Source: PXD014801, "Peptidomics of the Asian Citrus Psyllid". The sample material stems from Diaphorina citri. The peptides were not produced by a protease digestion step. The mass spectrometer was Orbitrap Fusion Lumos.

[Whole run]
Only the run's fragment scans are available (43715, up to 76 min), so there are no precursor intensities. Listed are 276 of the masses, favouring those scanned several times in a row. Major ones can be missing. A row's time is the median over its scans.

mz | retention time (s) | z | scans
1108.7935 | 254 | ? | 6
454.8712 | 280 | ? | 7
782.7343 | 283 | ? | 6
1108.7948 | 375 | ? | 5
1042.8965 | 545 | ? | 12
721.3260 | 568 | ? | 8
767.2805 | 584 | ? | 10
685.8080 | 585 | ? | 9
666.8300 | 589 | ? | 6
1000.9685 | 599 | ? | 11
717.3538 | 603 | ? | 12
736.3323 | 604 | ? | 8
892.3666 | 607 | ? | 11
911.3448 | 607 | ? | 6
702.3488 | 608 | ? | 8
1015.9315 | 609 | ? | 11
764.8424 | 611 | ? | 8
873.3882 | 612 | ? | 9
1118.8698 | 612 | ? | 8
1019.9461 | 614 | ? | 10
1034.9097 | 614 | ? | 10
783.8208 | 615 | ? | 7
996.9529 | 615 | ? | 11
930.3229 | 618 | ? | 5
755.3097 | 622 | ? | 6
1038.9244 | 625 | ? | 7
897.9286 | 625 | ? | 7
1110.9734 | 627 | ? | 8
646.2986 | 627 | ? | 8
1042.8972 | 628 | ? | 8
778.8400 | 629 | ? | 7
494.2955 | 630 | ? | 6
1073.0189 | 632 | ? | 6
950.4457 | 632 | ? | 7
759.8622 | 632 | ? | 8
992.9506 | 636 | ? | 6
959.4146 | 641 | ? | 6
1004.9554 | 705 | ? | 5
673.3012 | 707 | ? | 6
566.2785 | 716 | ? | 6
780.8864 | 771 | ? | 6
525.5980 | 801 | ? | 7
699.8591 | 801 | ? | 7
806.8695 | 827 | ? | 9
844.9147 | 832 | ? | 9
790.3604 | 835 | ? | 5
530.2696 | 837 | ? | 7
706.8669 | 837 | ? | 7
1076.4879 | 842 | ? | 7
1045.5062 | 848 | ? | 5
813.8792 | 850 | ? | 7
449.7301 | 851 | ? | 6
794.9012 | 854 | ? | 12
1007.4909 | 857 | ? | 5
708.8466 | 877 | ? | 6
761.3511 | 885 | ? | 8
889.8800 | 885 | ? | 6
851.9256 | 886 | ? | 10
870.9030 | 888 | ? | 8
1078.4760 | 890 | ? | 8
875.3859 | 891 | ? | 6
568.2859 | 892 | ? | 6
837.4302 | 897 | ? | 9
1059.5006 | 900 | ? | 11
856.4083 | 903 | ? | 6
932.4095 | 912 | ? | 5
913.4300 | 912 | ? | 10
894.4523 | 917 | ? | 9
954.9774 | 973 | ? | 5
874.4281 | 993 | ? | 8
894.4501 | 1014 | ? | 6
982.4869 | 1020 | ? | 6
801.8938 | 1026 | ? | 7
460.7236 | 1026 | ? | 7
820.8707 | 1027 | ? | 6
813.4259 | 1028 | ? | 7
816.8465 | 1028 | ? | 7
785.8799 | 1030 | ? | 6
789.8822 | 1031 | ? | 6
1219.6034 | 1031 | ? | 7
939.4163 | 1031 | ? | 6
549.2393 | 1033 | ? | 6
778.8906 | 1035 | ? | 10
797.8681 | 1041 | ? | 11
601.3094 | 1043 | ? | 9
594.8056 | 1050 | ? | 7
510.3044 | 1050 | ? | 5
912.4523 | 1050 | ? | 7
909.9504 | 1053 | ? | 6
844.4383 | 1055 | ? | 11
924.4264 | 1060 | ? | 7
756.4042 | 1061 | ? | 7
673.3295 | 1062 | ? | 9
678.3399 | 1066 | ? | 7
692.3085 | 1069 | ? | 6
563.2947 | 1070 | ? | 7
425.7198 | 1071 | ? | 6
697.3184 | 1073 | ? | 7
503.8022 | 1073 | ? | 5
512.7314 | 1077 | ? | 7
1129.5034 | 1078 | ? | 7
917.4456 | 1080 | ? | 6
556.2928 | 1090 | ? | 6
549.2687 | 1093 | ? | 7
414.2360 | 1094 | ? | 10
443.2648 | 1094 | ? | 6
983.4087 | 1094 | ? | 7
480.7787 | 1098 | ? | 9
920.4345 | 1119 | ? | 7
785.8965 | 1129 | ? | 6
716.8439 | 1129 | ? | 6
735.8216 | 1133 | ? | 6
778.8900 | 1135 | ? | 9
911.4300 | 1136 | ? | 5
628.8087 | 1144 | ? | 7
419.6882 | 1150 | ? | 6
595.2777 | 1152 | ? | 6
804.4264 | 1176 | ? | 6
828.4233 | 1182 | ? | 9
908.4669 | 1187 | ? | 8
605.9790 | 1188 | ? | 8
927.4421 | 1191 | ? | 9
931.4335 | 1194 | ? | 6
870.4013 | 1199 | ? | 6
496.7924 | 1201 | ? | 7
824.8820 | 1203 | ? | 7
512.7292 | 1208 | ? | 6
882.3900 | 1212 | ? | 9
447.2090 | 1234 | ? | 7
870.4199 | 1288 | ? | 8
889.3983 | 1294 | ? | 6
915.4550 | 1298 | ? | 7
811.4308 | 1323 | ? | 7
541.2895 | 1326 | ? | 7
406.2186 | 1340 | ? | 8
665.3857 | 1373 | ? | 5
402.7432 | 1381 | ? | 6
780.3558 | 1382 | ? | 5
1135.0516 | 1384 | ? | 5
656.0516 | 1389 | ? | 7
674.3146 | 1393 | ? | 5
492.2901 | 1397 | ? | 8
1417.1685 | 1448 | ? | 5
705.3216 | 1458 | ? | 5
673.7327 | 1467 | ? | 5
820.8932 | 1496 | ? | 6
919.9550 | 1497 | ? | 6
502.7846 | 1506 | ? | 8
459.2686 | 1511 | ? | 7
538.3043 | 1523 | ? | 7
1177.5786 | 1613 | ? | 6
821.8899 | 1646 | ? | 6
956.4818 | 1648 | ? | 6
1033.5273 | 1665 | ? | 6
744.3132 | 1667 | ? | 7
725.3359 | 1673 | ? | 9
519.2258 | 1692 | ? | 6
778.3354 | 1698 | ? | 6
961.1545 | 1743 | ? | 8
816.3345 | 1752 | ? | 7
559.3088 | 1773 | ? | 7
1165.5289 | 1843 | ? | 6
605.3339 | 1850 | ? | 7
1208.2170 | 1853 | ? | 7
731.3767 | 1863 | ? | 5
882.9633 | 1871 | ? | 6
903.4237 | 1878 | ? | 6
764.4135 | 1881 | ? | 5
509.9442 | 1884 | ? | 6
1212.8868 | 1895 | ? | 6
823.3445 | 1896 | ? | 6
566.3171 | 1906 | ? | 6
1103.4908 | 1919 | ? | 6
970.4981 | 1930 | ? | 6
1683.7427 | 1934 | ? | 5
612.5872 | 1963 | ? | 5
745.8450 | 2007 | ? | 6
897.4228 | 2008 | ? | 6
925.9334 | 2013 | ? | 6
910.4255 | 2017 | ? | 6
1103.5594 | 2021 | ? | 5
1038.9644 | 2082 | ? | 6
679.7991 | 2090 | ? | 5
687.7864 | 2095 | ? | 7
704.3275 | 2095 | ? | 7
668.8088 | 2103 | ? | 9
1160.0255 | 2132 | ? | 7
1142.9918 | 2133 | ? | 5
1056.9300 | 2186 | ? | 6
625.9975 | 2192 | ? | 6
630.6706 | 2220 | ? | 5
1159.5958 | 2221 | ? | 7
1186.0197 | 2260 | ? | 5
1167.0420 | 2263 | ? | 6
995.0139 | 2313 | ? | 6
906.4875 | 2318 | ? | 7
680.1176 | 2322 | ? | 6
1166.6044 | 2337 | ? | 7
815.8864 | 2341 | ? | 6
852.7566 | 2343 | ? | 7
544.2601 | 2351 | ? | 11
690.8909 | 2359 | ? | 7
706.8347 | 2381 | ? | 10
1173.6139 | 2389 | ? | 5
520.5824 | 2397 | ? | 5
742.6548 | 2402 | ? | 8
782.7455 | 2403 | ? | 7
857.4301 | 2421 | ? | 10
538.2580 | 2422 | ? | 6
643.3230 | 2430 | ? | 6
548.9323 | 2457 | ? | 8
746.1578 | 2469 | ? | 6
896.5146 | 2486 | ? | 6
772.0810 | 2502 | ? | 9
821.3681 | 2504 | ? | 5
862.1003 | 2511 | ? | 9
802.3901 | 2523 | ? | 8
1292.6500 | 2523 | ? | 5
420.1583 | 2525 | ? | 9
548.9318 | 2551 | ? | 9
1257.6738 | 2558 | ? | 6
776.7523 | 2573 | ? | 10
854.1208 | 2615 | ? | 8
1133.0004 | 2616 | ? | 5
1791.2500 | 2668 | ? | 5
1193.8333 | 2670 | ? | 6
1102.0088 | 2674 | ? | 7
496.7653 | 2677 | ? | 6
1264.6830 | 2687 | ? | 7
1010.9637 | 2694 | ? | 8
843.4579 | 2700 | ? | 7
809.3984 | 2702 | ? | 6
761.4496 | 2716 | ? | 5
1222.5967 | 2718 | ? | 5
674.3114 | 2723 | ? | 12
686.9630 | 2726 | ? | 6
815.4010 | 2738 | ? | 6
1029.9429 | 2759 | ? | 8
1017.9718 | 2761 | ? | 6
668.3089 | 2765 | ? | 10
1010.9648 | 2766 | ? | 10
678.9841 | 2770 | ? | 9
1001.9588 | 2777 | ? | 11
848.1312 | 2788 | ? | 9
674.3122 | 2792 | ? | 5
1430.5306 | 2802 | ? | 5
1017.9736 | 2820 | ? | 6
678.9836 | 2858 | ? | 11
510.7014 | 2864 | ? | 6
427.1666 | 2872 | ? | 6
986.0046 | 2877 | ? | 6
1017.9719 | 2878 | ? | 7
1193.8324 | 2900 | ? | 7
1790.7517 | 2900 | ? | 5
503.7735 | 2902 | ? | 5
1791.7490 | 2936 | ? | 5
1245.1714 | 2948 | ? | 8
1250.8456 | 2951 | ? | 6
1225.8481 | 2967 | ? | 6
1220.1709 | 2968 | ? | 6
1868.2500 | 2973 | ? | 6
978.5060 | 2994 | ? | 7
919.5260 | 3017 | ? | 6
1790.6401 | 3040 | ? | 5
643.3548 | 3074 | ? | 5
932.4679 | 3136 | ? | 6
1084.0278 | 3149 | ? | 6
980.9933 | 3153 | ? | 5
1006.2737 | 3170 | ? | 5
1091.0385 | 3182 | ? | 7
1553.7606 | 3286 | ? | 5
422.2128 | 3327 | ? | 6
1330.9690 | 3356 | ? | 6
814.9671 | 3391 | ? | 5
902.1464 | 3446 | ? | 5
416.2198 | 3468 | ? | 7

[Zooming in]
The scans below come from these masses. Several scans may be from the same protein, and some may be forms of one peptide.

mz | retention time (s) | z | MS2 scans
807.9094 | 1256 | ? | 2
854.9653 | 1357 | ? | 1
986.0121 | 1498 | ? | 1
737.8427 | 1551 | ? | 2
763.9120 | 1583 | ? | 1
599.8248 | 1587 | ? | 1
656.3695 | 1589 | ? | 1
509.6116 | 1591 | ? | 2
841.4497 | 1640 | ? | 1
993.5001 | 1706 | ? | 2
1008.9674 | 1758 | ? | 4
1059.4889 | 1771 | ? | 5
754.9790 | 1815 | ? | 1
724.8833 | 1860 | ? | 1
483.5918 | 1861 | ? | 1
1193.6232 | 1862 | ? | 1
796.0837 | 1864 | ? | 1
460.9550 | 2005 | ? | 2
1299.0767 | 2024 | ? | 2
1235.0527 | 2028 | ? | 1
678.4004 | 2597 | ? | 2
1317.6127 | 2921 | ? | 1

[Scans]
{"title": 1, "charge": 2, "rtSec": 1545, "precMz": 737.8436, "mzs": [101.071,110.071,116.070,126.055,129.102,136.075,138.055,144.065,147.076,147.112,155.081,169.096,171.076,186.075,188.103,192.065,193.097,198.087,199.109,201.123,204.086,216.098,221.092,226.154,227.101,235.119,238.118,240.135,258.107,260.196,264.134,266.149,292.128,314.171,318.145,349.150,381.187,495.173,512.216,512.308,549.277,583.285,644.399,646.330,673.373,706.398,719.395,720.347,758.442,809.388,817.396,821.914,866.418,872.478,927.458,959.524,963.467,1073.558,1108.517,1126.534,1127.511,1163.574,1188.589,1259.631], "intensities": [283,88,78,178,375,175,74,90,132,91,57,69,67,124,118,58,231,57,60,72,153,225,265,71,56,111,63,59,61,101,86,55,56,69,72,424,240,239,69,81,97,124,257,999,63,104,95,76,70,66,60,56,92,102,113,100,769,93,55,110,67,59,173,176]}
Interpreted peaks:
  101.071 imm. Q
  110.071 imm. H
  136.075 imm. Y
  147.076 y(1)
  155.081 internal-PG
  169.096 internal-PA
  193.097 a(2)
  221.092 b(2)
  235.119 internal-PH
  264.134 internal-YQ-CO
  266.149 internal-PPA
  292.128 internal-YQ
  318.145 internal-YPG
  349.150 b(3)
  381.187 y(3)
  512.216 b(4)
  549.277 y(5)
  583.285 internal-PGYPPA
  646.330 y(6)
  809.388 y(7)
  866.418 y(8)
  963.467 y(9)
  1126.534 y(10)
Best match: GYQYPGYPPAPHQ
Probability correct: 99%
Protein: Programmed cell death 6-interacting protein (LOC103509123, A0A3Q0IXC5)

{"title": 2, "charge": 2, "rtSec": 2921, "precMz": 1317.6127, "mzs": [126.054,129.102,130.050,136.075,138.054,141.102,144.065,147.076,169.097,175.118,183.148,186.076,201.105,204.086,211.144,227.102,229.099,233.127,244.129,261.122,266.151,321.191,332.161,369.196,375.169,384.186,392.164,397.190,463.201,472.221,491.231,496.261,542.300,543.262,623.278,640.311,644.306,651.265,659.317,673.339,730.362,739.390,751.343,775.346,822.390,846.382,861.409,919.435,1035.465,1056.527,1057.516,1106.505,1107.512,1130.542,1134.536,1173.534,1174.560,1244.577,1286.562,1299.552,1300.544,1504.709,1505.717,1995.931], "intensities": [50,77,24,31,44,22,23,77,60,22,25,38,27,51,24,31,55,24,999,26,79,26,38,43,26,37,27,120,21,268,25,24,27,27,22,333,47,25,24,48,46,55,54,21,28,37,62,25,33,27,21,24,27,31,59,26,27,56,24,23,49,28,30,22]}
Interpreted peaks:
  130.050 y(1)-NH3
  136.075 imm. Y
  141.102 internal-AP-CO
  147.076 y(1)
  169.097 internal-AP
  183.148 internal-PL-CO
  201.105 internal-MP-CO
  211.144 internal-PL
  227.102 y(2)-NH3
  229.099 internal-MP
  233.127 internal-PY-CO
  244.129 y(2)
  261.122 internal-PY
  266.151 internal-PAP
  332.161 internal-PYA
  375.169 y(3)
  384.186 internal-PSQA
  392.164 internal-YPM
  397.190 internal-PAPM
  463.201 internal-PYAM
  472.221 y(4)
  491.231 internal-PMYV
  496.261 b(5)
  542.300 internal-PLPYA
  543.262 y(5)
  623.278 y(6)-NH3
  640.311 y(6)
  644.306 internal-PSQAPY
  659.317 b(6)
  673.339 internal-PLPYAM
  730.362 b(7)
  739.390 y(7)
  751.343 internal-PYPMYV
  861.409 b(8)
  1130.542 y(10)
  1173.534 b(11)
  1244.577 b(12)
  1504.709 b(14)
  1505.717 b(14) isotope
Best match: GMPLPYAMPSQAPYPMYVPAPMPQ
Probability correct: 99%
Protein: Programmed cell death 6-interacting protein (LOC103509123, A0A3Q0IXC5)

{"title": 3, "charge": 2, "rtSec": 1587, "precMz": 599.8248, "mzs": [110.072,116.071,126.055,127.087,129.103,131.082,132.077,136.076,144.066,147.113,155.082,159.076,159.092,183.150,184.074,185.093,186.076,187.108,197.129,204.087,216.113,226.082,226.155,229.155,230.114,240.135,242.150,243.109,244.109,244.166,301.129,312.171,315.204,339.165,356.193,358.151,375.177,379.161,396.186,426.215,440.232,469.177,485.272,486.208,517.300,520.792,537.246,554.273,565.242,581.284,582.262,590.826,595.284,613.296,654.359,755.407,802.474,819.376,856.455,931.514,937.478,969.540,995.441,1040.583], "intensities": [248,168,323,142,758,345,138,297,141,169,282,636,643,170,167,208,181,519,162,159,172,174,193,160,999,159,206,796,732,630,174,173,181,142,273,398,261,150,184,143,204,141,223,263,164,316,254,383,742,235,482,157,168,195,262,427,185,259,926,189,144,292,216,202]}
Interpreted peaks:
  110.072 imm. H
  129.103 y(1)-H2O
  131.082 a(2)
  147.113 y(1)
  159.076 b(2)
  226.155 y(2)-H2O
  230.114 b(3)
  244.166 y(2)
  315.204 y(3)
  485.272 y(9) 2+
  517.300 y(5)
  520.792 y(10) 2+
  590.826 p-H2O 2+
  654.359 y(6)
  755.407 y(7)
  856.455 y(8)
  937.478 b(10)-H2O
  969.540 y(9)
  1040.583 y(10)
Best match: SAALTTHTTAPK
Probability correct: 99%
Protein: PDZ and LIM domain protein Zasp-like isoform X1 (LOC103515160, A0A3Q0J5P4)

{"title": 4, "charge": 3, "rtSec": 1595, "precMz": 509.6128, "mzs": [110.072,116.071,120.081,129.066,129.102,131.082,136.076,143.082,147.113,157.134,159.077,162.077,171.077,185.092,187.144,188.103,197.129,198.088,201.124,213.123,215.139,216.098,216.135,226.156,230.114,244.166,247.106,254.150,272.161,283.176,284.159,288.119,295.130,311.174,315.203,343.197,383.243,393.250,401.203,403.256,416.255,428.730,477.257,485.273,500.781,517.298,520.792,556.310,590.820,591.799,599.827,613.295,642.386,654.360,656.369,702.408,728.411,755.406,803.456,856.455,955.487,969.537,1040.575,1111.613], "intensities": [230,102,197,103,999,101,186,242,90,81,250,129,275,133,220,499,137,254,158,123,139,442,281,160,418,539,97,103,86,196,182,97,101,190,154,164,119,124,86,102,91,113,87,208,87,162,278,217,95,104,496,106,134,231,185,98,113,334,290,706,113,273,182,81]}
Against scan 3, the neutral mass is about 328.18 Da heavier. The peaks in common include scan 3's y(5), y(6), y(7), y(8), y(9), y(9) 2+, y(10) and y(10) 2+.
Interpreted peaks:
  110.072 imm. H
  129.102 y(1)-H2O
  131.082 internal-SA-CO
  143.082 internal-AA
  147.113 y(1)
  159.077 internal-SA
  187.144 internal-TI-CO
  188.103 a(2)
  197.129 internal-TI-H2O
  198.088 b(2)-H2O
  201.124 internal-IS
  215.139 internal-TI
  216.098 b(2)
  226.156 y(2)-H2O
  230.114 internal-SAA
  244.166 y(2)
  254.150 internal-ISA-H2O
  272.161 internal-ISA
  311.174 b(3)-H2O
  315.203 y(3)
  343.197 internal-ISAA
  416.255 y(4)
  428.730 y(8) 2+
  485.273 y(9) 2+
  517.298 y(5)
  520.792 y(10) 2+
  556.310 y(11) 2+
  590.820 y(12)-H2O 2+
  599.827 y(12) 2+
  654.360 y(6)
  656.369 y(13) 2+
  755.406 y(7)
  856.455 y(8)
  969.537 y(9)
  1040.575 y(10)
  1111.613 y(11)
Best match: NTISAALTTHTTAPK
Probability correct: 99%
Protein: PDZ and LIM domain protein Zasp-like isoform X1 (LOC103515160, A0A3Q0J5P4)

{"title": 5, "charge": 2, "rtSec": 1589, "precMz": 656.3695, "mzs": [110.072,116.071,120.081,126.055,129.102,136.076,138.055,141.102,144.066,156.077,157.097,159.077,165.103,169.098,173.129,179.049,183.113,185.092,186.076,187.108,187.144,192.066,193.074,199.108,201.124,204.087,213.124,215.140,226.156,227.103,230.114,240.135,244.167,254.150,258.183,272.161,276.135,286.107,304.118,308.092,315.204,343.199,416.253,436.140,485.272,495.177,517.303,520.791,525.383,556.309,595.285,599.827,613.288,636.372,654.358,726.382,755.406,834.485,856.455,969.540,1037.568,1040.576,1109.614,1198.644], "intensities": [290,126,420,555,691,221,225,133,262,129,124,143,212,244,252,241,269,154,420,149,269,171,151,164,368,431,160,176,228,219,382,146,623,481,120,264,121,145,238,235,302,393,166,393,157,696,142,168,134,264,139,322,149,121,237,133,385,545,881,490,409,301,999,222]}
Against scan 3, this peptide measures about 113.09 Da heavier. Recurring here: that scan's y(5), y(6), y(7), y(8), y(9), y(9) 2+, y(10) and y(10) 2+. Shifted by that mass: scan 3's b(2) to 272.161 (b(3) here), b(3) to 343.199 (b(4) here).
Interpreted peaks:
  110.072 imm. H
  129.102 y(1)-H2O
  173.129 a(2)
  183.113 b(2)-H2O
  201.124 b(2)
  226.156 y(2)-H2O
  230.114 internal-SAA
  244.167 y(2)
  254.150 b(3)-H2O
  272.161 b(3)
  315.204 y(3)
  343.199 b(4)
  416.253 y(4)
  485.272 y(9) 2+
  517.303 y(5)
  520.791 y(10) 2+
  556.309 y(11) 2+
  599.827 y(12) 2+
  654.358 y(6)
  755.406 y(7)
  856.455 y(8)
  969.540 y(9)
  1040.576 y(10)
  1198.644 y(12)
Best match: ISAALTTHTTAPK
Probability correct: 99%
Protein: PDZ and LIM domain protein Zasp-like isoform X1 (LOC103515160, A0A3Q0J5P4)

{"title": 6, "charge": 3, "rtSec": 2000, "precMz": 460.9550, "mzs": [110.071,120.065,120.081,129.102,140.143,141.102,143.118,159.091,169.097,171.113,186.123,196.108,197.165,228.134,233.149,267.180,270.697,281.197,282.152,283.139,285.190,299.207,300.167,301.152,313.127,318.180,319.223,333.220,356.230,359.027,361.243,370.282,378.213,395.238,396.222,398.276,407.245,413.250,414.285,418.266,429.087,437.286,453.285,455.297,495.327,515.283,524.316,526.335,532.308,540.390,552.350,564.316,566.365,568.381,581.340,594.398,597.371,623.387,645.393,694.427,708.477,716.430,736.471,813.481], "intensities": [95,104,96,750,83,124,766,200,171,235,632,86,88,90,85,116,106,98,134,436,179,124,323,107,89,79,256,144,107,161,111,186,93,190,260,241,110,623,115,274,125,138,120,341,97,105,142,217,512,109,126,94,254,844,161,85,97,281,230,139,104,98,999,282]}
Interpreted peaks:
  120.065 y(1)
  141.102 internal-PA-CO
  143.118 a(2)
  169.097 internal-PA
  171.113 b(2)
  186.123 internal-GK
  228.134 b(3)
  233.149 y(2)
  285.190 internal-VGK
  299.207 internal-GKL
  300.167 internal-NGK
  333.220 b(7) 2+
  356.230 b(4)
  361.243 y(3)
  396.222 internal-PALN
  398.276 internal-GKVI
  407.245 y(8) 2+
  413.250 internal-LNGK
  418.266 y(4)
  437.286 b(5)-H2O
  455.297 b(5)
  515.283 y(5)-NH3
  532.308 y(5)
  540.390 a(6)
  568.381 b(6)
  581.340 internal-PALNGK
  597.371 y(12)-NH3 2+
  645.393 y(6)
  708.477 a(8)
  716.430 y(7)
  736.471 b(8)
  813.481 y(8)
Best match: AVGKVIPALNGKLT
Probability correct: 99%
Protein: Glyceraldehyde-3-phosphate dehydrogenase (LOC103516640, A0A1S4EKC4)

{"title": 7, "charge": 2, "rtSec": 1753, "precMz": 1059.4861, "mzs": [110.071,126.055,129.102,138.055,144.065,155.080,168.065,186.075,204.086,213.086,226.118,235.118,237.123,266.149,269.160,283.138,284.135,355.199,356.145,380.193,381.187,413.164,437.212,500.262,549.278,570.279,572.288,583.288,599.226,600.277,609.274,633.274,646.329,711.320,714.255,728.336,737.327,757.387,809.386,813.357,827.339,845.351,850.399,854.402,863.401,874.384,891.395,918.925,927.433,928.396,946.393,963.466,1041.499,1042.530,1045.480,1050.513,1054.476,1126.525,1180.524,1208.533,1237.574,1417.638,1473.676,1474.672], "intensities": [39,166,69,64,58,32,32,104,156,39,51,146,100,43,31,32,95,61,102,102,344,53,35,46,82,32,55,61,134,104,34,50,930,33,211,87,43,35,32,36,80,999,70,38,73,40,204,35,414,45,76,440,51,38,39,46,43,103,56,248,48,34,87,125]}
Against scan 1, this peptide measures about 643.28 Da heavier. Shared peaks include that scan's y(3), y(5), y(6), y(7), y(9) and y(10).
Interpreted peaks:
  110.071 imm. H
  237.123 a(2)
  266.149 internal-PPA
  283.138 internal-GPQ
  284.135 y(2)
  380.193 internal-PGPQ
  381.187 y(3)
  437.212 internal-PGPQG
  500.262 internal-PPAPH
  549.278 y(5)
  583.288 internal-PGYPPA
  600.277 internal-PGPQGY
  646.329 y(6)
  737.327 internal-PQGYQY
  809.386 y(7)
  850.399 y(15) 2+
  918.925 y(17)-NH3 2+
  927.433 y(17) 2+
  963.466 y(9)
  1126.525 y(10)
  1237.574 y(11)-NH3
  1417.638 y(12)
  1474.672 y(13)
Best match: TYPGPQGYQYPGYPPAPHQ
Probability correct: 99%
Protein: Programmed cell death 6-interacting protein (LOC103509123, A0A3Q0IXC5)

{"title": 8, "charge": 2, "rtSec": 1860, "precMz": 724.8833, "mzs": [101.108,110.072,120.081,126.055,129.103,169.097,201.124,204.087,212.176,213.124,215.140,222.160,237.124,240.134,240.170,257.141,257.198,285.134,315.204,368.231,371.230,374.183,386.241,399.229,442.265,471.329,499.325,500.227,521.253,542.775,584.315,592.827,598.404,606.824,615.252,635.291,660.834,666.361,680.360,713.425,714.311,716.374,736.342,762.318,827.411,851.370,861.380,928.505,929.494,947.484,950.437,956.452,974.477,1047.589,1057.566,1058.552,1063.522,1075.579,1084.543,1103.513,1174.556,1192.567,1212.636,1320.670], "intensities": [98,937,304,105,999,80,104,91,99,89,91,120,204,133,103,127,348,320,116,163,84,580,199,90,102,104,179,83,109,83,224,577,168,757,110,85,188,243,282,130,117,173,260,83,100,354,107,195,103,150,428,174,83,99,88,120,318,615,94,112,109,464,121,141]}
Interpreted peaks:
  101.108 a(1)
  110.072 imm. H
  120.081 imm. F
  237.124 y(2)
  240.170 b(2)-NH3
  257.141 internal-FH-CO
  257.198 b(2)
  285.134 internal-FH
  368.231 b(3)-H2O
  371.230 internal-KEI
  374.183 y(3)
  386.241 b(3)
  399.229 b(7)-NH3 2+
  471.329 a(4)
  499.325 b(4)
  500.227 internal-TNFH
  521.253 y(4)
  606.824 b(10) 2+
  635.291 y(5)
  660.834 y(11) 2+
  680.360 b(11) 2+
  713.425 b(6)
  716.374 p-NH3 2+
  736.342 y(6)
  851.370 y(7)
  928.505 b(8)
  950.437 y(8)
  1047.589 a(9)
  1057.566 b(9)-H2O
  1058.552 b(9)-NH3
  1063.522 y(9)
  1075.579 b(9)
  1174.556 y(10)-H2O
  1192.567 y(10)
  1212.636 b(10)
  1320.670 y(11)
Best match: KKEIVDTNFHFA
Probability correct: 99%
Protein: Plasminogen activator inhibitor 1 RNA-binding protein (LOC103511418, A0A1S3D683)

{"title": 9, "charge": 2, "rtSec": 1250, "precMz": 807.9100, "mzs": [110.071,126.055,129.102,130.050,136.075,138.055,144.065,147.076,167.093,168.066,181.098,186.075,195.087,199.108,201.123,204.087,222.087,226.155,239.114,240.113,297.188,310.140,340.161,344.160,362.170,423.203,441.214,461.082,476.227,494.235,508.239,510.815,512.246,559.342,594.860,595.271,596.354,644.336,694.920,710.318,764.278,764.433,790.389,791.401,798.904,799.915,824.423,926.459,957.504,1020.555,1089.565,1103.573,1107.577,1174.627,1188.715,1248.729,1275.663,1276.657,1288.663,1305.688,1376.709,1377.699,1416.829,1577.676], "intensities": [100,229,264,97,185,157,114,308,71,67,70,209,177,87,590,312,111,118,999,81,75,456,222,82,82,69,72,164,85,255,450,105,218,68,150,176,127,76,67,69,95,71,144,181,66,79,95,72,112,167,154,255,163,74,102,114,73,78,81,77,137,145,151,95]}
Interpreted peaks:
  110.071 imm. H
  130.050 y(1)-NH3
  136.075 imm. Y
  147.076 y(1)
  181.098 internal-PT-H2O
  199.108 internal-PT
  226.155 internal-PK
  239.114 b(2)
  310.140 y(2)
  340.161 b(3)
  344.160 internal-PTY-H2O
  362.170 internal-PTY
  423.203 b(4)-H2O
  441.214 b(4)
  494.235 b(5)-H2O
  508.239 y(4)
  512.246 b(5)
  595.271 y(5)
  644.336 b(13)-H2O 2+
  791.401 y(7)
  798.904 p-H2O 2+
  824.423 b(8)
  1020.555 b(10)
  1089.565 b(11)-H2O
  1103.573 y(10)
  1107.577 b(11)
  1275.663 y(12)
  1276.657 y(12) isotope
  1288.663 b(13)-NH3
  1305.688 b(13)
  1376.709 y(13)
Best match: THTTAPKSPVSPTYQ
Probability correct: 99%
Protein: PDZ and LIM domain protein Zasp-like isoform X1 (LOC103515160, A0A3Q0J5P4)

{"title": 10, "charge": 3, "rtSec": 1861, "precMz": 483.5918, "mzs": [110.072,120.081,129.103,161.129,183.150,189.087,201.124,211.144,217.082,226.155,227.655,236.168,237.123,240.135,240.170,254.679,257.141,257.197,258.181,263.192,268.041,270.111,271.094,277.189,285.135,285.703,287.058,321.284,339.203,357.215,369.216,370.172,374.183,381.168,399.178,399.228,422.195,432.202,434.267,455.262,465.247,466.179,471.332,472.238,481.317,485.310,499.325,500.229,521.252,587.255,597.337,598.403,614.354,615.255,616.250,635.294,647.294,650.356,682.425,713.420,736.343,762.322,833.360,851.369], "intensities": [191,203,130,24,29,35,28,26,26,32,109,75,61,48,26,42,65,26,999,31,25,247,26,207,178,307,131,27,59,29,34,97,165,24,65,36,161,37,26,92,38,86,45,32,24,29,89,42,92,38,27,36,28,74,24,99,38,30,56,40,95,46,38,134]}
Same neutral mass as scan 8, in a different charge state and at about the same time. Shared peaks include scan 8's b(4), b(6), y(2), y(3), y(4), y(5), y(6) and y(7).
Interpreted peaks:
  110.072 imm. H
  120.081 imm. F
  129.103 b(2) 2+
  237.123 y(2)
  240.170 b(2)-NH3
  257.197 b(2)
  357.215 b(6) 2+
  369.216 b(3)-NH3
  374.183 y(3)
  399.178 internal-NFH
  399.228 b(7)-NH3 2+
  432.202 internal-FHF
  471.332 a(4)
  481.317 b(4)-H2O
  499.325 b(4)
  500.229 internal-TNFH
  521.252 y(4)
  635.294 y(5)
  713.420 b(6)
  736.343 y(6)
  833.360 y(7)-H2O
  851.369 y(7)
Best match: KKEIVDTNFHFA
Probability correct: 99%
Protein: Plasminogen activator inhibitor 1 RNA-binding protein (LOC103511418, A0A1S3D683)

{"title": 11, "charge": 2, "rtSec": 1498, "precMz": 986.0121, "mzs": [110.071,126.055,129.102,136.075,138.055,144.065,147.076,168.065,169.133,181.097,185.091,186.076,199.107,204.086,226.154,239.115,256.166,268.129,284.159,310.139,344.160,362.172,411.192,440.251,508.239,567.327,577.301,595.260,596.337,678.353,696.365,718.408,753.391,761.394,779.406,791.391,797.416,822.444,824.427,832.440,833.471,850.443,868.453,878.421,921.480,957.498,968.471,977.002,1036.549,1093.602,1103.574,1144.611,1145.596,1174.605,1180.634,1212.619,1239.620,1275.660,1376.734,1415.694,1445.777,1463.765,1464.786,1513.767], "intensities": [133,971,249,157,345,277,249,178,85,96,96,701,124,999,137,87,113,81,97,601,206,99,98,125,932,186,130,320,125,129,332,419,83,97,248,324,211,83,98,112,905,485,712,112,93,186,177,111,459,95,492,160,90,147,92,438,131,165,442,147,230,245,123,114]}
Relative to scan 9, the neutral mass is about 356.20 Da heavier. Shared peaks include that scan's y(1), y(2), y(4), y(5), y(7), y(10) and y(12). Shifted by that mass: that scan's b(3) to 696.365 (b(7) here), b(4) to 797.416 (b(8) here), b(5) to 868.453 (b(9) here), b(8) to 1180.634 (b(12) here), b(10) to 1376.734 (b(14) here).
Interpreted peaks:
  110.071 imm. H
  136.075 imm. Y
  147.076 y(1)
  181.097 internal-PT-H2O
  185.091 internal-SP
  199.107 internal-PT
  226.154 internal-PK
  239.115 internal-TH
  256.166 b(3)
  284.159 internal-SPV
  310.139 y(2)
  344.160 internal-PTY-H2O
  362.172 internal-PTY
  411.192 y(3)
  440.251 b(5)-H2O
  508.239 y(4)
  577.301 b(6)-H2O
  595.260 y(5)
  596.337 internal-PKSPVS
  678.353 b(7)-H2O
  696.365 b(7)
  779.406 b(8)-H2O
  791.391 y(7)
  797.416 b(8)
  822.444 b(17)-H2O 2+
  850.443 b(9)-H2O
  868.453 b(9)
  878.421 y(8)
  977.002 p-H2O 2+
  1093.602 b(11)
  1103.574 y(10)
  1174.605 y(11)
  1180.634 b(12)
  1275.660 y(12)
  1376.734 b(14)
  1445.777 b(15)-H2O
  1463.765 b(15)
  1513.767 y(14)
Best match: AALTTHTTAPKSPVSPTYQ
Probability correct: 99%
Protein: PDZ and LIM domain protein Zasp-like isoform X1 (LOC103515160, A0A3Q0J5P4)

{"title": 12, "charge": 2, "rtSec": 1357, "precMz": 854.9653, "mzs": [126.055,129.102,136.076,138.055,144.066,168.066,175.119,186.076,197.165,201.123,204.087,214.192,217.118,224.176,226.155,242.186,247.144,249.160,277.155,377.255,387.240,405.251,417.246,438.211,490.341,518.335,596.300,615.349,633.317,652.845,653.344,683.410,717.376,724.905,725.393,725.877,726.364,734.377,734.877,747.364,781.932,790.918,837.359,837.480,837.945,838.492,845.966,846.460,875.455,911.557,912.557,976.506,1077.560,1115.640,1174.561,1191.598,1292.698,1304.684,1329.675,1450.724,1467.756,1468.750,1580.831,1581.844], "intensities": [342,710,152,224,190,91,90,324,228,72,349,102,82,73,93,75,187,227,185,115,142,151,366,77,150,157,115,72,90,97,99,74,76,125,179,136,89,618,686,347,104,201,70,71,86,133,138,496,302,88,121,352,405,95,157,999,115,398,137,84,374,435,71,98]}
Interpreted peaks:
  136.076 imm. Y
  214.192 a(2)
  224.176 b(2)-H2O
  242.186 b(2)
  249.160 internal-IY-CO
  277.155 internal-IY
  377.255 a(3)
  387.240 b(3)-H2O
  405.251 b(3)
  417.246 y(3)
  490.341 a(4)
  518.335 b(4)
  596.300 y(10) 2+
  615.349 b(5)-NH3
  633.317 y(5)
  652.845 y(11) 2+
  653.344 y(11) 2+ isotope
  734.377 y(12) 2+
  734.877 y(12) 2+ isotope
  747.364 y(6)
  790.918 y(13) 2+
  845.966 p-H2O 2+
  846.460 p-NH3 2+
  875.455 y(7)
  976.506 y(8)
  1077.560 y(9)
  1174.561 y(10)-NH3
  1191.598 y(10)
  1292.698 b(11)
  1304.684 y(11)
  1450.724 y(12)-NH3
  1467.756 y(12)
  1468.750 y(12) isotope
  1580.831 y(13)
  1581.844 y(13) isotope
Best match: KIYINTTKNTDRIE
Probability correct: 99%
Protein: Uncharacterized protein LOC103522857 (LOC103522857, A0A1S3DQC2)

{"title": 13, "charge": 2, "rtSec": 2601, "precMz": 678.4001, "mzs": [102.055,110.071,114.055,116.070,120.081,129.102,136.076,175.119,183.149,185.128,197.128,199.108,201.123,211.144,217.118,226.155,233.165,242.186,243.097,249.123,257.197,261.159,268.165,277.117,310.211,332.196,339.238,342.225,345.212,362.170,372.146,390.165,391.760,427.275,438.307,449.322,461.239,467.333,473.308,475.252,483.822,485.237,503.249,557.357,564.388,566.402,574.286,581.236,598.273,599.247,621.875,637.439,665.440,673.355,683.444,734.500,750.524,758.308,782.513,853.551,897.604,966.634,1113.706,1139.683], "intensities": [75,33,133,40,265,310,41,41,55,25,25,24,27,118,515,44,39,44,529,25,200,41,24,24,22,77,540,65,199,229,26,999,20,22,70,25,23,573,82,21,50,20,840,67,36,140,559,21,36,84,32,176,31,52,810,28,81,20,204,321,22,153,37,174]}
Interpreted peaks:
  102.055 y(1)-H2O
  114.055 b(1)
  120.081 imm. F
  183.149 internal-PL-CO
  185.128 internal-LA
  197.128 internal-VP
  199.108 y(2)-H2O
  211.144 internal-PL
  217.118 y(2)
  226.155 internal-KP
  233.165 internal-FL-CO
  242.186 internal-LK
  243.097 b(2)
  249.123 internal-EF-CO
  257.197 internal-KK
  261.159 internal-FL
  268.165 internal-AVP
  277.117 internal-EF
  310.211 internal-VPL
  332.196 internal-FLA
  339.238 internal-PLK
  342.225 y(6) 2+
  345.212 y(3)
  362.170 a(3)
  390.165 b(3)
  391.760 y(7) 2+
  427.275 y(8) 2+
  438.307 internal-VPLK
  461.239 internal-EFLA
  467.333 internal-PLKK
  473.308 y(4)
  475.252 a(4)
  483.822 y(9) 2+
  485.237 b(4)-H2O
  503.249 b(4)
  557.357 y(10) 2+
  564.388 internal-PLKKP
  574.286 b(5)
  621.875 y(11) 2+
  665.440 y(6)-H2O
  673.355 b(6)
  683.444 y(6)
  782.513 y(7)
  853.551 y(8)
  966.634 y(9)
  1113.706 y(10)
  1139.683 b(10)
Best match: (ac)-AEFLAVPLKKPT
Probability correct: 99%
Protein: Programmed cell death 6-interacting protein (LOC103509123, A0A3Q0IXC5)

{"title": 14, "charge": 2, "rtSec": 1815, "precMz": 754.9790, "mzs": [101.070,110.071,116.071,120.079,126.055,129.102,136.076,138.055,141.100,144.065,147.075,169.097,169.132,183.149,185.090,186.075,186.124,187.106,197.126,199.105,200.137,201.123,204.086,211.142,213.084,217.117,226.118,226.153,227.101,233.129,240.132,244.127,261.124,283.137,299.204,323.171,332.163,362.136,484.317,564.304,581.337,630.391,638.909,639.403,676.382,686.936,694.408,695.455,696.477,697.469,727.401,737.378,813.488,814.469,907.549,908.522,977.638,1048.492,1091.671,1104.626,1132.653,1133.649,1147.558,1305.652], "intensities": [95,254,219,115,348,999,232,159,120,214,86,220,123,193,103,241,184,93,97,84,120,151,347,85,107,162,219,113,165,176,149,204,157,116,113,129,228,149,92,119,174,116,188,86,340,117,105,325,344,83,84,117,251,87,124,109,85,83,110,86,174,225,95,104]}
Relative to scan 6, the neutral mass is about 128.10 Da heavier. Shared peaks include that scan's y(8). Moved by the same mass: scan 6's b(2) to 299.204 (b(3) here), b(6) to 696.477 (b(7) here).
Interpreted peaks:
  200.137 b(2)
  299.204 b(3)
  484.317 b(5)
  630.391 b(13)-NH3 2+
  638.909 b(13) 2+
  686.936 b(14)-NH3 2+
  695.455 b(14) 2+
  696.477 b(7)
  813.488 y(8)
  977.638 b(10)
Best match: KAVGKVIPALNGKLT
Probability correct: 99%
Protein: Glyceraldehyde-3-phosphate dehydrogenase (LOC103516640, A0A1S4EKC4)

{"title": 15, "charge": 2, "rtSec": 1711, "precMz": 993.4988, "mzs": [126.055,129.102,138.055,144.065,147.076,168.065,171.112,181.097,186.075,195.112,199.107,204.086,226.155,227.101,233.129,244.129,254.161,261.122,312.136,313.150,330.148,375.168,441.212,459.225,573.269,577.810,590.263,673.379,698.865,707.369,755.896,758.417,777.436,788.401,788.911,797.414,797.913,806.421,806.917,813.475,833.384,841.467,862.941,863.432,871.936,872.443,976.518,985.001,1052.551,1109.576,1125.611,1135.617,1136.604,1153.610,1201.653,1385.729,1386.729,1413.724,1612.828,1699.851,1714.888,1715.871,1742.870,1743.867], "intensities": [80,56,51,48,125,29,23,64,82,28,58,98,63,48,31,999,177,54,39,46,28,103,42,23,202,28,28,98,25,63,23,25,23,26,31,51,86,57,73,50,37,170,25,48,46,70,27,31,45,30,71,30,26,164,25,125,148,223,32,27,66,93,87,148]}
Interpreted peaks:
  147.076 y(1)
  171.112 internal-TP-CO
  181.097 internal-TP-H2O
  195.112 internal-PP
  199.107 internal-TP
  227.101 y(2)-NH3
  233.129 internal-PY-CO
  244.129 y(2)
  254.161 b(2)
  261.122 internal-PY
  312.136 internal-PTM-H2O
  313.150 internal-PNT
  330.148 internal-PTM
  375.168 y(3)
  459.225 internal-TPYP
  573.269 y(5)
  590.263 internal-PYPTM
  673.379 b(6)
  707.369 b(13) 2+
  755.896 b(14) 2+
  797.414 b(15)-H2O 2+
  797.913 b(15)-H2O 2+ isotope
  806.421 b(15) 2+
  806.917 b(15) 2+ isotope
  813.475 a(8)
  833.384 y(7)
  841.467 b(8)
  871.936 b(16) 2+
  872.443 b(16) 2+ isotope
  1125.611 a(11)
  1153.610 b(11)
  1385.729 a(13)
  1386.729 a(13) isotope
  1413.724 b(13)
  1742.870 b(16)
  1743.867 b(16) isotope
Best match: RPPPPQPAPNTPYPTMPQ
Probability correct: 99%
Protein: Programmed cell death 6-interacting protein (LOC103509123, A0A3Q0IXC5)

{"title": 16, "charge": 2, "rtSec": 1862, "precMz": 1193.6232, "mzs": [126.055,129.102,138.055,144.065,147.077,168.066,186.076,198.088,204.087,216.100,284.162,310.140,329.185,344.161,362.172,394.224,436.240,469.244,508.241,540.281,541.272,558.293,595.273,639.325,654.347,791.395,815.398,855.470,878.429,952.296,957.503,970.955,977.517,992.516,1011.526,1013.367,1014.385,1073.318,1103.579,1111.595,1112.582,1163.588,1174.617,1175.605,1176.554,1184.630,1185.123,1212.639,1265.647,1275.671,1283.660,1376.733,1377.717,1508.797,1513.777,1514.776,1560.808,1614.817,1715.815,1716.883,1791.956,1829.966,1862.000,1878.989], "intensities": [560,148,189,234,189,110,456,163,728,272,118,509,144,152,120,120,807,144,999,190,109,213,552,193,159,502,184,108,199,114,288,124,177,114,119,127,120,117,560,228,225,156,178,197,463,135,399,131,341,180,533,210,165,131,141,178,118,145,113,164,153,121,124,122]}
Relative to scan 11, this peptide measures about 415.22 Da heavier. Shared peaks include that scan's y(4), y(5), y(7), y(8), y(10), y(11), y(12) and y(14). Shifted by that mass: that scan's b(7) to 1111.595 (b(11) here), b(8) to 1212.639 (b(12) here), b(9) to 1283.660 (b(13) here), b(11) to 1508.797 (b(15) here), b(14) to 1791.956 (b(18) here).
Interpreted peaks:
  147.077 y(1)
  198.088 b(2)-H2O
  216.100 b(2)
  284.162 internal-SPV
  310.140 y(2)
  329.185 b(3)
  344.161 internal-PTY-H2O
  362.172 internal-PTY
  469.244 b(5)-H2O
  508.241 y(4)
  540.281 b(6)-H2O
  541.272 b(6)-NH3
  558.293 b(6)
  595.273 y(5)
  654.347 b(7)-NH3
  791.395 y(7)
  855.470 b(9)-H2O
  878.429 y(8)
  977.517 y(19)-NH3 2+
  992.516 b(10)-H2O
  1103.579 y(10)
  1111.595 b(11)
  1174.617 y(11)
  1184.630 p-H2O 2+
  1185.123 p-NH3 2+
  1212.639 b(12)
  1265.647 b(13)-H2O
  1275.671 y(12)
  1283.660 b(13)
  1376.733 y(13)
  1508.797 b(15)
  1513.777 y(14)
  1514.776 y(14) isotope
  1614.817 y(15)
  1791.956 b(18)
  1862.000 b(19)-NH3
  1878.989 b(19)
Best match: NTISAALTTHTTAPKSPVSPTYQ
Probability correct: 99%
Protein: PDZ and LIM domain protein Zasp-like isoform X1 (LOC103515160, A0A3Q0J5P4)

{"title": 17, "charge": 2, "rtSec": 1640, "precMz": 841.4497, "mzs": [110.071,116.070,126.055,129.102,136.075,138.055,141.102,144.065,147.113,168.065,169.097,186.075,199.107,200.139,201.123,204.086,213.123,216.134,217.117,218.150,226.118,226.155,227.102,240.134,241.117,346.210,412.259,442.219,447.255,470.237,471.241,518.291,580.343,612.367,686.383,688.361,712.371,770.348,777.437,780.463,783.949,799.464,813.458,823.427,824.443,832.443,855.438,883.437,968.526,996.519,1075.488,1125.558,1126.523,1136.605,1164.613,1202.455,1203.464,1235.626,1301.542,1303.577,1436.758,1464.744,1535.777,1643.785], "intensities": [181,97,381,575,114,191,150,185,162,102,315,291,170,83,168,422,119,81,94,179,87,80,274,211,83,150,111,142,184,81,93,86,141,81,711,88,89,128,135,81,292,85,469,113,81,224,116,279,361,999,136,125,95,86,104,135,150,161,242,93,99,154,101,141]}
Interpreted peaks:
  129.102 y(1)-H2O
  147.113 y(1)
  200.139 y(2)-H2O
  201.123 y(2)-NH3
  218.150 y(2)
  240.134 internal-PAA
  346.210 y(4)
  442.219 b(9) 2+
  447.255 y(5)
  518.291 y(6)
  686.383 y(8)
  688.361 b(15)-H2O 2+
  770.348 b(8)
  783.949 y(17) 2+
  799.464 y(9)
  832.443 p-H2O 2+
  855.438 a(9)
  883.437 b(9)
  968.526 a(10)
  996.519 b(10)
  1164.613 b(12)
  1235.626 b(13)
  1436.758 a(16)
  1464.744 b(16)
  1535.777 b(17)
Best match: DGRGAAQNIIPAATGAAK
Probability correct: 99%
Protein: Glyceraldehyde-3-phosphate dehydrogenase (LOC103516640, A0A1S4EKC4)

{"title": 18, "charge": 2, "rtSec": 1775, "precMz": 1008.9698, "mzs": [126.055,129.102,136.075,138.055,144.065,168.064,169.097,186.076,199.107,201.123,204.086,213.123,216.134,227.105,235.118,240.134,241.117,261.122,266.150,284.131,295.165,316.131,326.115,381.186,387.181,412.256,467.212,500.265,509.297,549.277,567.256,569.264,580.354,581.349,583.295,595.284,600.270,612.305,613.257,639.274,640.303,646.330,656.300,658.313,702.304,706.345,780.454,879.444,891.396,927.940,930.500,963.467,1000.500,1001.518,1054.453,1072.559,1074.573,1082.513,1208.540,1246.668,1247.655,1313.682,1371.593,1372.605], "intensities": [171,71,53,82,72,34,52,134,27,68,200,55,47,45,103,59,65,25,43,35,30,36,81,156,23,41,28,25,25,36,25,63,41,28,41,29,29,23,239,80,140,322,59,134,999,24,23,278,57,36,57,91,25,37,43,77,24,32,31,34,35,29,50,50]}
Relative to scan 7, this peptide measures about 101.03 Da lighter. Recurring here: scan 7's y(2), y(3), y(5), y(6) and y(9).
Interpreted peaks:
  136.075 imm. Y
  261.122 b(2)
  284.131 y(2)
  381.186 y(3)
  549.277 y(5)
  600.270 b(6)
  646.330 y(6)
  891.396 b(8)
  963.467 y(9)
  1054.453 b(9)
  1208.540 b(11)
  1371.593 b(12)
  1372.605 b(12) isotope
Best match: YPGPQGYQYPGYPPAPHQ
Probability correct: 99%
Protein: Programmed cell death 6-interacting protein (LOC103509123, A0A3Q0IXC5)

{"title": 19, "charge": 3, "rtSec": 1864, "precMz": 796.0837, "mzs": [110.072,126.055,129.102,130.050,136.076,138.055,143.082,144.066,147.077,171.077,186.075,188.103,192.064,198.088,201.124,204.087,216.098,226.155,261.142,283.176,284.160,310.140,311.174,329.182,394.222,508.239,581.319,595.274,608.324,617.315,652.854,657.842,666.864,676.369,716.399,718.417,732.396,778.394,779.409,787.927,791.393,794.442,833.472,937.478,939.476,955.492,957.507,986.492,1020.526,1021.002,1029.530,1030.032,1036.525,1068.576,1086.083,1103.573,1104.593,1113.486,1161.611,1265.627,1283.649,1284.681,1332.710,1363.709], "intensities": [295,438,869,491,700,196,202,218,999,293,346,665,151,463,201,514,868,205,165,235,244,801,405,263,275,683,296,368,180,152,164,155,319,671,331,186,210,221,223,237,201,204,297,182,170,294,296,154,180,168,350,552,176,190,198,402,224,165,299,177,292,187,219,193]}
The same neutral mass as scan 16, in a different charge state and at about the same time. Shared peaks include scan 16's b(3), b(13), y(1), y(2), y(4), y(5), y(7) and y(10).
Interpreted peaks:
  110.072 imm. H
  130.050 y(1)-NH3
  136.076 imm. Y
  143.082 internal-AA
  147.077 y(1)
  188.103 a(2)
  198.088 b(2)-H2O
  201.124 internal-IS
  216.098 b(2)
  226.155 internal-PK
  284.160 internal-SPV
  310.140 y(2)
  311.174 b(3)-H2O
  329.182 b(3)
  508.239 y(4)
  595.274 y(5)
  791.393 y(7)
  1020.526 y(20)-H2O 2+
  1029.530 y(20) 2+
  1030.032 y(20) 2+ isotope
  1103.573 y(10)
  1283.649 b(13)
Best match: NTISAALTTHTTAPKSPVSPTYQ
Probability correct: 90%
Protein: PDZ and LIM domain protein Zasp-like isoform X1 (LOC103515160, A0A3Q0J5P4)

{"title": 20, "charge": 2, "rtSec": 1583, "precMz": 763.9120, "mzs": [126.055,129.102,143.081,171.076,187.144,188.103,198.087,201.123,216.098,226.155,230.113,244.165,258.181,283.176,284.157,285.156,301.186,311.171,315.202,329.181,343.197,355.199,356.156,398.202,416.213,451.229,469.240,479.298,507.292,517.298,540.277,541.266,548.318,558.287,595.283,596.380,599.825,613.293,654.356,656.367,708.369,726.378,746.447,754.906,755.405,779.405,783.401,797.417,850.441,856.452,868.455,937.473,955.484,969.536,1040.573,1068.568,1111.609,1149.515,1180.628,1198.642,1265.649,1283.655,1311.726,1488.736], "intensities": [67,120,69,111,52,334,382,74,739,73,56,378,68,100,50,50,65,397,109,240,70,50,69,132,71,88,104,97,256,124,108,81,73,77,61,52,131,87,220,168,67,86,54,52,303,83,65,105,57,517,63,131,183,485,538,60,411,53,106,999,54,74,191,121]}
Same neutral mass as scan 4, in a different charge state and at about the same time. The peaks in common include scan 4's y(6), y(7), y(8), y(9), y(10), y(11), y(12) 2+ and y(13) 2+.
Interpreted peaks:
  129.102 y(1)-H2O
  143.081 internal-AA
  188.103 a(2)
  198.087 b(2)-H2O
  201.123 internal-IS
  216.098 b(2)
  226.155 y(2)-H2O
  230.113 internal-SAA
  244.165 y(2)
  301.186 a(3)
  311.171 b(3)-H2O
  315.202 y(3)
  329.181 b(3)
  343.197 internal-ISAA
  398.202 b(4)-H2O
  416.213 b(4)
  469.240 b(5)-H2O
  517.298 y(5)
  540.277 b(6)-H2O
  541.266 b(6)-NH3
  558.287 b(6)
  599.825 y(12) 2+
  654.356 y(6)
  656.367 y(13) 2+
  754.906 p-H2O 2+
  755.405 y(7)
  856.452 y(8)
  969.536 y(9)
  1040.573 y(10)
  1111.609 y(11)
  1180.628 y(12)-H2O
  1198.642 y(12)
  1265.649 b(13)-H2O
  1283.655 b(13)
  1311.726 y(13)
Best match: NTISAALTTHTTAPK
Probability correct: 99%
Protein: PDZ and LIM domain protein Zasp-like isoform X1 (LOC103515160, A0A3Q0J5P4)

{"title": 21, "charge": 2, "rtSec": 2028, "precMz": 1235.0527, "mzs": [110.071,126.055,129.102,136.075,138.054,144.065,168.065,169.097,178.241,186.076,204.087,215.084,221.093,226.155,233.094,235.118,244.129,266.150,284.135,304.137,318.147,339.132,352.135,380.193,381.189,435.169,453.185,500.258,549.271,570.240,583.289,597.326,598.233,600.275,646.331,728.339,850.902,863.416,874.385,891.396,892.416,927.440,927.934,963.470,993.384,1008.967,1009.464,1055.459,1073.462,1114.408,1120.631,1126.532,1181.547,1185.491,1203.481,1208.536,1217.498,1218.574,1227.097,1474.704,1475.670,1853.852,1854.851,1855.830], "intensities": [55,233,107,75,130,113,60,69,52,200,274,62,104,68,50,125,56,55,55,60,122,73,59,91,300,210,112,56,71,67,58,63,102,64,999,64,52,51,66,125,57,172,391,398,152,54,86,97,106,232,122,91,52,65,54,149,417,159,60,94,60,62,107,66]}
Relative to scan 7, this peptide measures about 351.13 Da heavier. Shared peaks include that scan's y(2), y(3), y(5), y(6), y(9), y(10) and y(17) 2+.
Interpreted peaks:
  110.071 imm. H
  136.075 imm. Y
  221.093 b(2)
  266.150 internal-PPA
  284.135 y(2)
  318.147 internal-YPG
  352.135 b(3)
  380.193 internal-PGPQ
  381.189 y(3)
  435.169 b(4)-H2O
  453.185 b(4)
  549.271 y(5)
  583.289 internal-PGYPPA
  598.233 b(5)-H2O
  600.275 internal-PGPQGY
  646.331 y(6)
  927.440 y(17) 2+
  963.470 y(9)
  1008.967 y(18) 2+
  1009.464 y(18) 2+ isotope
  1126.532 y(10)
  1853.852 y(17)
  1854.851 y(17) isotope
Best match: GYMTYPGPQGYQYPGYPPAPHQ
Probability correct: 99%
Protein: Programmed cell death 6-interacting protein (LOC103509123, A0A3Q0IXC5)

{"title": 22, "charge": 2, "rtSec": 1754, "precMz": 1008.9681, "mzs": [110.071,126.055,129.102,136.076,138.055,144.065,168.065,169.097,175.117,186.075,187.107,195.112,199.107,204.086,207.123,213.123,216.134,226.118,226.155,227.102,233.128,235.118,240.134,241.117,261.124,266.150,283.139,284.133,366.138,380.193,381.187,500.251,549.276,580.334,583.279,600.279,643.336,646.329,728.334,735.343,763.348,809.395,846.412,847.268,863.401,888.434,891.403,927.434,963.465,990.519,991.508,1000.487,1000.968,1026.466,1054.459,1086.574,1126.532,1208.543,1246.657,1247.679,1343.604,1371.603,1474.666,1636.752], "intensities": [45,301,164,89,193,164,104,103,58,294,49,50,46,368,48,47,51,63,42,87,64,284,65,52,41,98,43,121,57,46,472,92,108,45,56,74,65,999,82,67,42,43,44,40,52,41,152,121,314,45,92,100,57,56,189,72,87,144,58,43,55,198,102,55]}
The same precursor as scan 18 and at about the same time. Recurring here: scan 18's b(9), b(11), b(12), y(2), y(3), y(5), y(6) and y(9).
Interpreted peaks:
  110.071 imm. H
  136.076 imm. Y
  169.097 internal-PA
  195.112 internal-PP
  207.123 internal-PH-CO
  226.118 internal-PQ
  233.128 a(2)
  235.118 internal-PH
  261.124 b(2)
  266.150 internal-PPA
  283.139 internal-GPQ
  284.133 y(2)
  380.193 internal-PGPQ
  381.187 y(3)
  549.276 y(5)
  600.279 b(6)
  646.329 y(6)
  735.343 a(7)
  763.348 b(7)
  809.395 y(7)
  863.401 a(8)
  891.403 b(8)
  927.434 y(17) 2+
  963.465 y(9)
  1026.466 a(9)
  1054.459 b(9)
  1126.532 y(10)
  1208.543 b(11)
  1343.604 a(12)
  1371.603 b(12)
  1474.666 y(13)
  1636.752 b(15)
Best match: YPGPQGYQYPGYPPAPHQ
Probability correct: 99%
Protein: Programmed cell death 6-interacting protein (LOC103509123, A0A3Q0IXC5)

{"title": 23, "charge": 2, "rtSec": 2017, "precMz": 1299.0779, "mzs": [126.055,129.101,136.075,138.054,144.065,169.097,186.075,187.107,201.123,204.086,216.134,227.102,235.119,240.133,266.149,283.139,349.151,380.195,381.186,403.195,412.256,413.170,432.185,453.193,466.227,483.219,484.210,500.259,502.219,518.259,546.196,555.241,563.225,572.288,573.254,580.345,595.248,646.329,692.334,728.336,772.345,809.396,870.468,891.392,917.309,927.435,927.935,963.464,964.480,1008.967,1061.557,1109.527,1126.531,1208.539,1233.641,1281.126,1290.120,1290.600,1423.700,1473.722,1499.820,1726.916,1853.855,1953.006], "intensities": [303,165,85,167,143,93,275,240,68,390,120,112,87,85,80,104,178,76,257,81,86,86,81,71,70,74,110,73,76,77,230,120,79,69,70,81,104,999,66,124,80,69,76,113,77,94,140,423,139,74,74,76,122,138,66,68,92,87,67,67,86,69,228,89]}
Against scan 21, the neutral mass is about 128.05 Da heavier. The peaks in common include that scan's y(3), y(6), y(9), y(10), y(17), y(17) 2+ and y(18) 2+. Shifted by that mass: that scan's b(2) to 349.151 (b(3) here).
Interpreted peaks:
  136.075 imm. Y
  266.149 internal-PPA
  283.139 internal-GPQ
  349.151 b(3)
  380.195 internal-PGPQ
  381.186 y(3)
  500.259 internal-PPAPH
  563.225 b(5)-H2O
  646.329 y(6)
  809.396 y(7)
  927.435 y(17) 2+
  927.935 y(17) 2+ isotope
  963.464 y(9)
  1008.967 y(18) 2+
  1126.531 y(10)
  1853.855 y(17)
Best match: QGYMTYPGPQGYQYPGYPPAPHQ
Probability correct: 90%
Protein: Programmed cell death 6-interacting protein (LOC103509123, A0A3Q0IXC5)

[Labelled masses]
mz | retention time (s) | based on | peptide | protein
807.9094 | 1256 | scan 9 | THTTAPKSPVSPTYQ | PDZ and LIM domain protein Zasp-like isoform X1 (A0A3Q0J5P4)
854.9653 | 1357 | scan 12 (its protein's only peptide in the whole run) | KIYINTTKNTDRIE | Uncharacterized protein LOC103522857 (A0A1S3DQC2) (rests on one peptide)
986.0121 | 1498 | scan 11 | AALTTHTTAPKSPVSPTYQ | PDZ and LIM domain protein Zasp-like isoform X1 (A0A3Q0J5P4)
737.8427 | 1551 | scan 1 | GYQYPGYPPAPHQ | Programmed cell death 6-interacting protein (A0A3Q0IXC5)
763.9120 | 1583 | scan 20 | NTISAALTTHTTAPK | PDZ and LIM domain protein Zasp-like isoform X1 (A0A3Q0J5P4)
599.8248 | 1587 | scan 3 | SAALTTHTTAPK | PDZ and LIM domain protein Zasp-like isoform X1 (A0A3Q0J5P4)
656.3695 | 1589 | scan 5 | ISAALTTHTTAPK | PDZ and LIM domain protein Zasp-like isoform X1 (A0A3Q0J5P4)
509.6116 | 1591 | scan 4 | NTISAALTTHTTAPK | PDZ and LIM domain protein Zasp-like isoform X1 (A0A3Q0J5P4)
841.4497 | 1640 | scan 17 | DGRGAAQNIIPAATGAAK | Glyceraldehyde-3-phosphate dehydrogenase (A0A1S4EKC4)
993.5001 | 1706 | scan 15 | RPPPPQPAPNTPYPTMPQ | Programmed cell death 6-interacting protein (A0A3Q0IXC5)
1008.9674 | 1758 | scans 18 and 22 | YPGPQGYQYPGYPPAPHQ | Programmed cell death 6-interacting protein (A0A3Q0IXC5)
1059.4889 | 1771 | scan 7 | TYPGPQGYQYPGYPPAPHQ | Programmed cell death 6-interacting protein (A0A3Q0IXC5)
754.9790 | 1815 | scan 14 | KAVGKVIPALNGKLT | Glyceraldehyde-3-phosphate dehydrogenase (A0A1S4EKC4)
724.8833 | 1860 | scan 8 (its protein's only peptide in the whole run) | KKEIVDTNFHFA | Plasminogen activator inhibitor 1 RNA-binding protein (A0A1S3D683) (rests on one peptide)
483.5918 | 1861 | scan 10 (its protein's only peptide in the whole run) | KKEIVDTNFHFA | Plasminogen activator inhibitor 1 RNA-binding protein (A0A1S3D683) (rests on one peptide)
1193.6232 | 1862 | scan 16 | NTISAALTTHTTAPKSPVSPTYQ | PDZ and LIM domain protein Zasp-like isoform X1 (A0A3Q0J5P4)
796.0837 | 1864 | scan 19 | NTISAALTTHTTAPKSPVSPTYQ | PDZ and LIM domain protein Zasp-like isoform X1 (A0A3Q0J5P4)
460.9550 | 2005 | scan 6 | AVGKVIPALNGKLT | Glyceraldehyde-3-phosphate dehydrogenase (A0A1S4EKC4)
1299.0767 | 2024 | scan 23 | QGYMTYPGPQGYQYPGYPPAPHQ | Programmed cell death 6-interacting protein (A0A3Q0IXC5)
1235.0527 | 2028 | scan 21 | GYMTYPGPQGYQYPGYPPAPHQ | Programmed cell death 6-interacting protein (A0A3Q0IXC5)
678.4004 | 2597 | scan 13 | (ac)-AEFLAVPLKKPT | Programmed cell death 6-interacting protein (A0A3Q0IXC5)
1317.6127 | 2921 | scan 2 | GMPLPYAMPSQAPYPMYVPAPMPQ | Programmed cell death 6-interacting protein (A0A3Q0IXC5)

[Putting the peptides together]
- Scans 1, 2, 7, 13, 15, 18, 21, 22 and 23: 8 peptides of Programmed cell death 6-interacting protein (LOC103509123, A0A3Q0IXC5). These scans cover residues 2-13, 643-684 and 716-738 of its 738 residues.
- Scans 3, 4, 5, 9, 11, 16, 19 and 20: 6 peptides of PDZ and LIM domain protein Zasp-like isoform X1 (LOC103515160, A0A3Q0J5P4). These scans cover residues 100-122 of its 199 residues.
- Scans 6, 14 and 17: 3 peptides of Glyceraldehyde-3-phosphate dehydrogenase (LOC103516640, A0A1S4EKC4). These scans cover residues 195-226 of its 332 residues.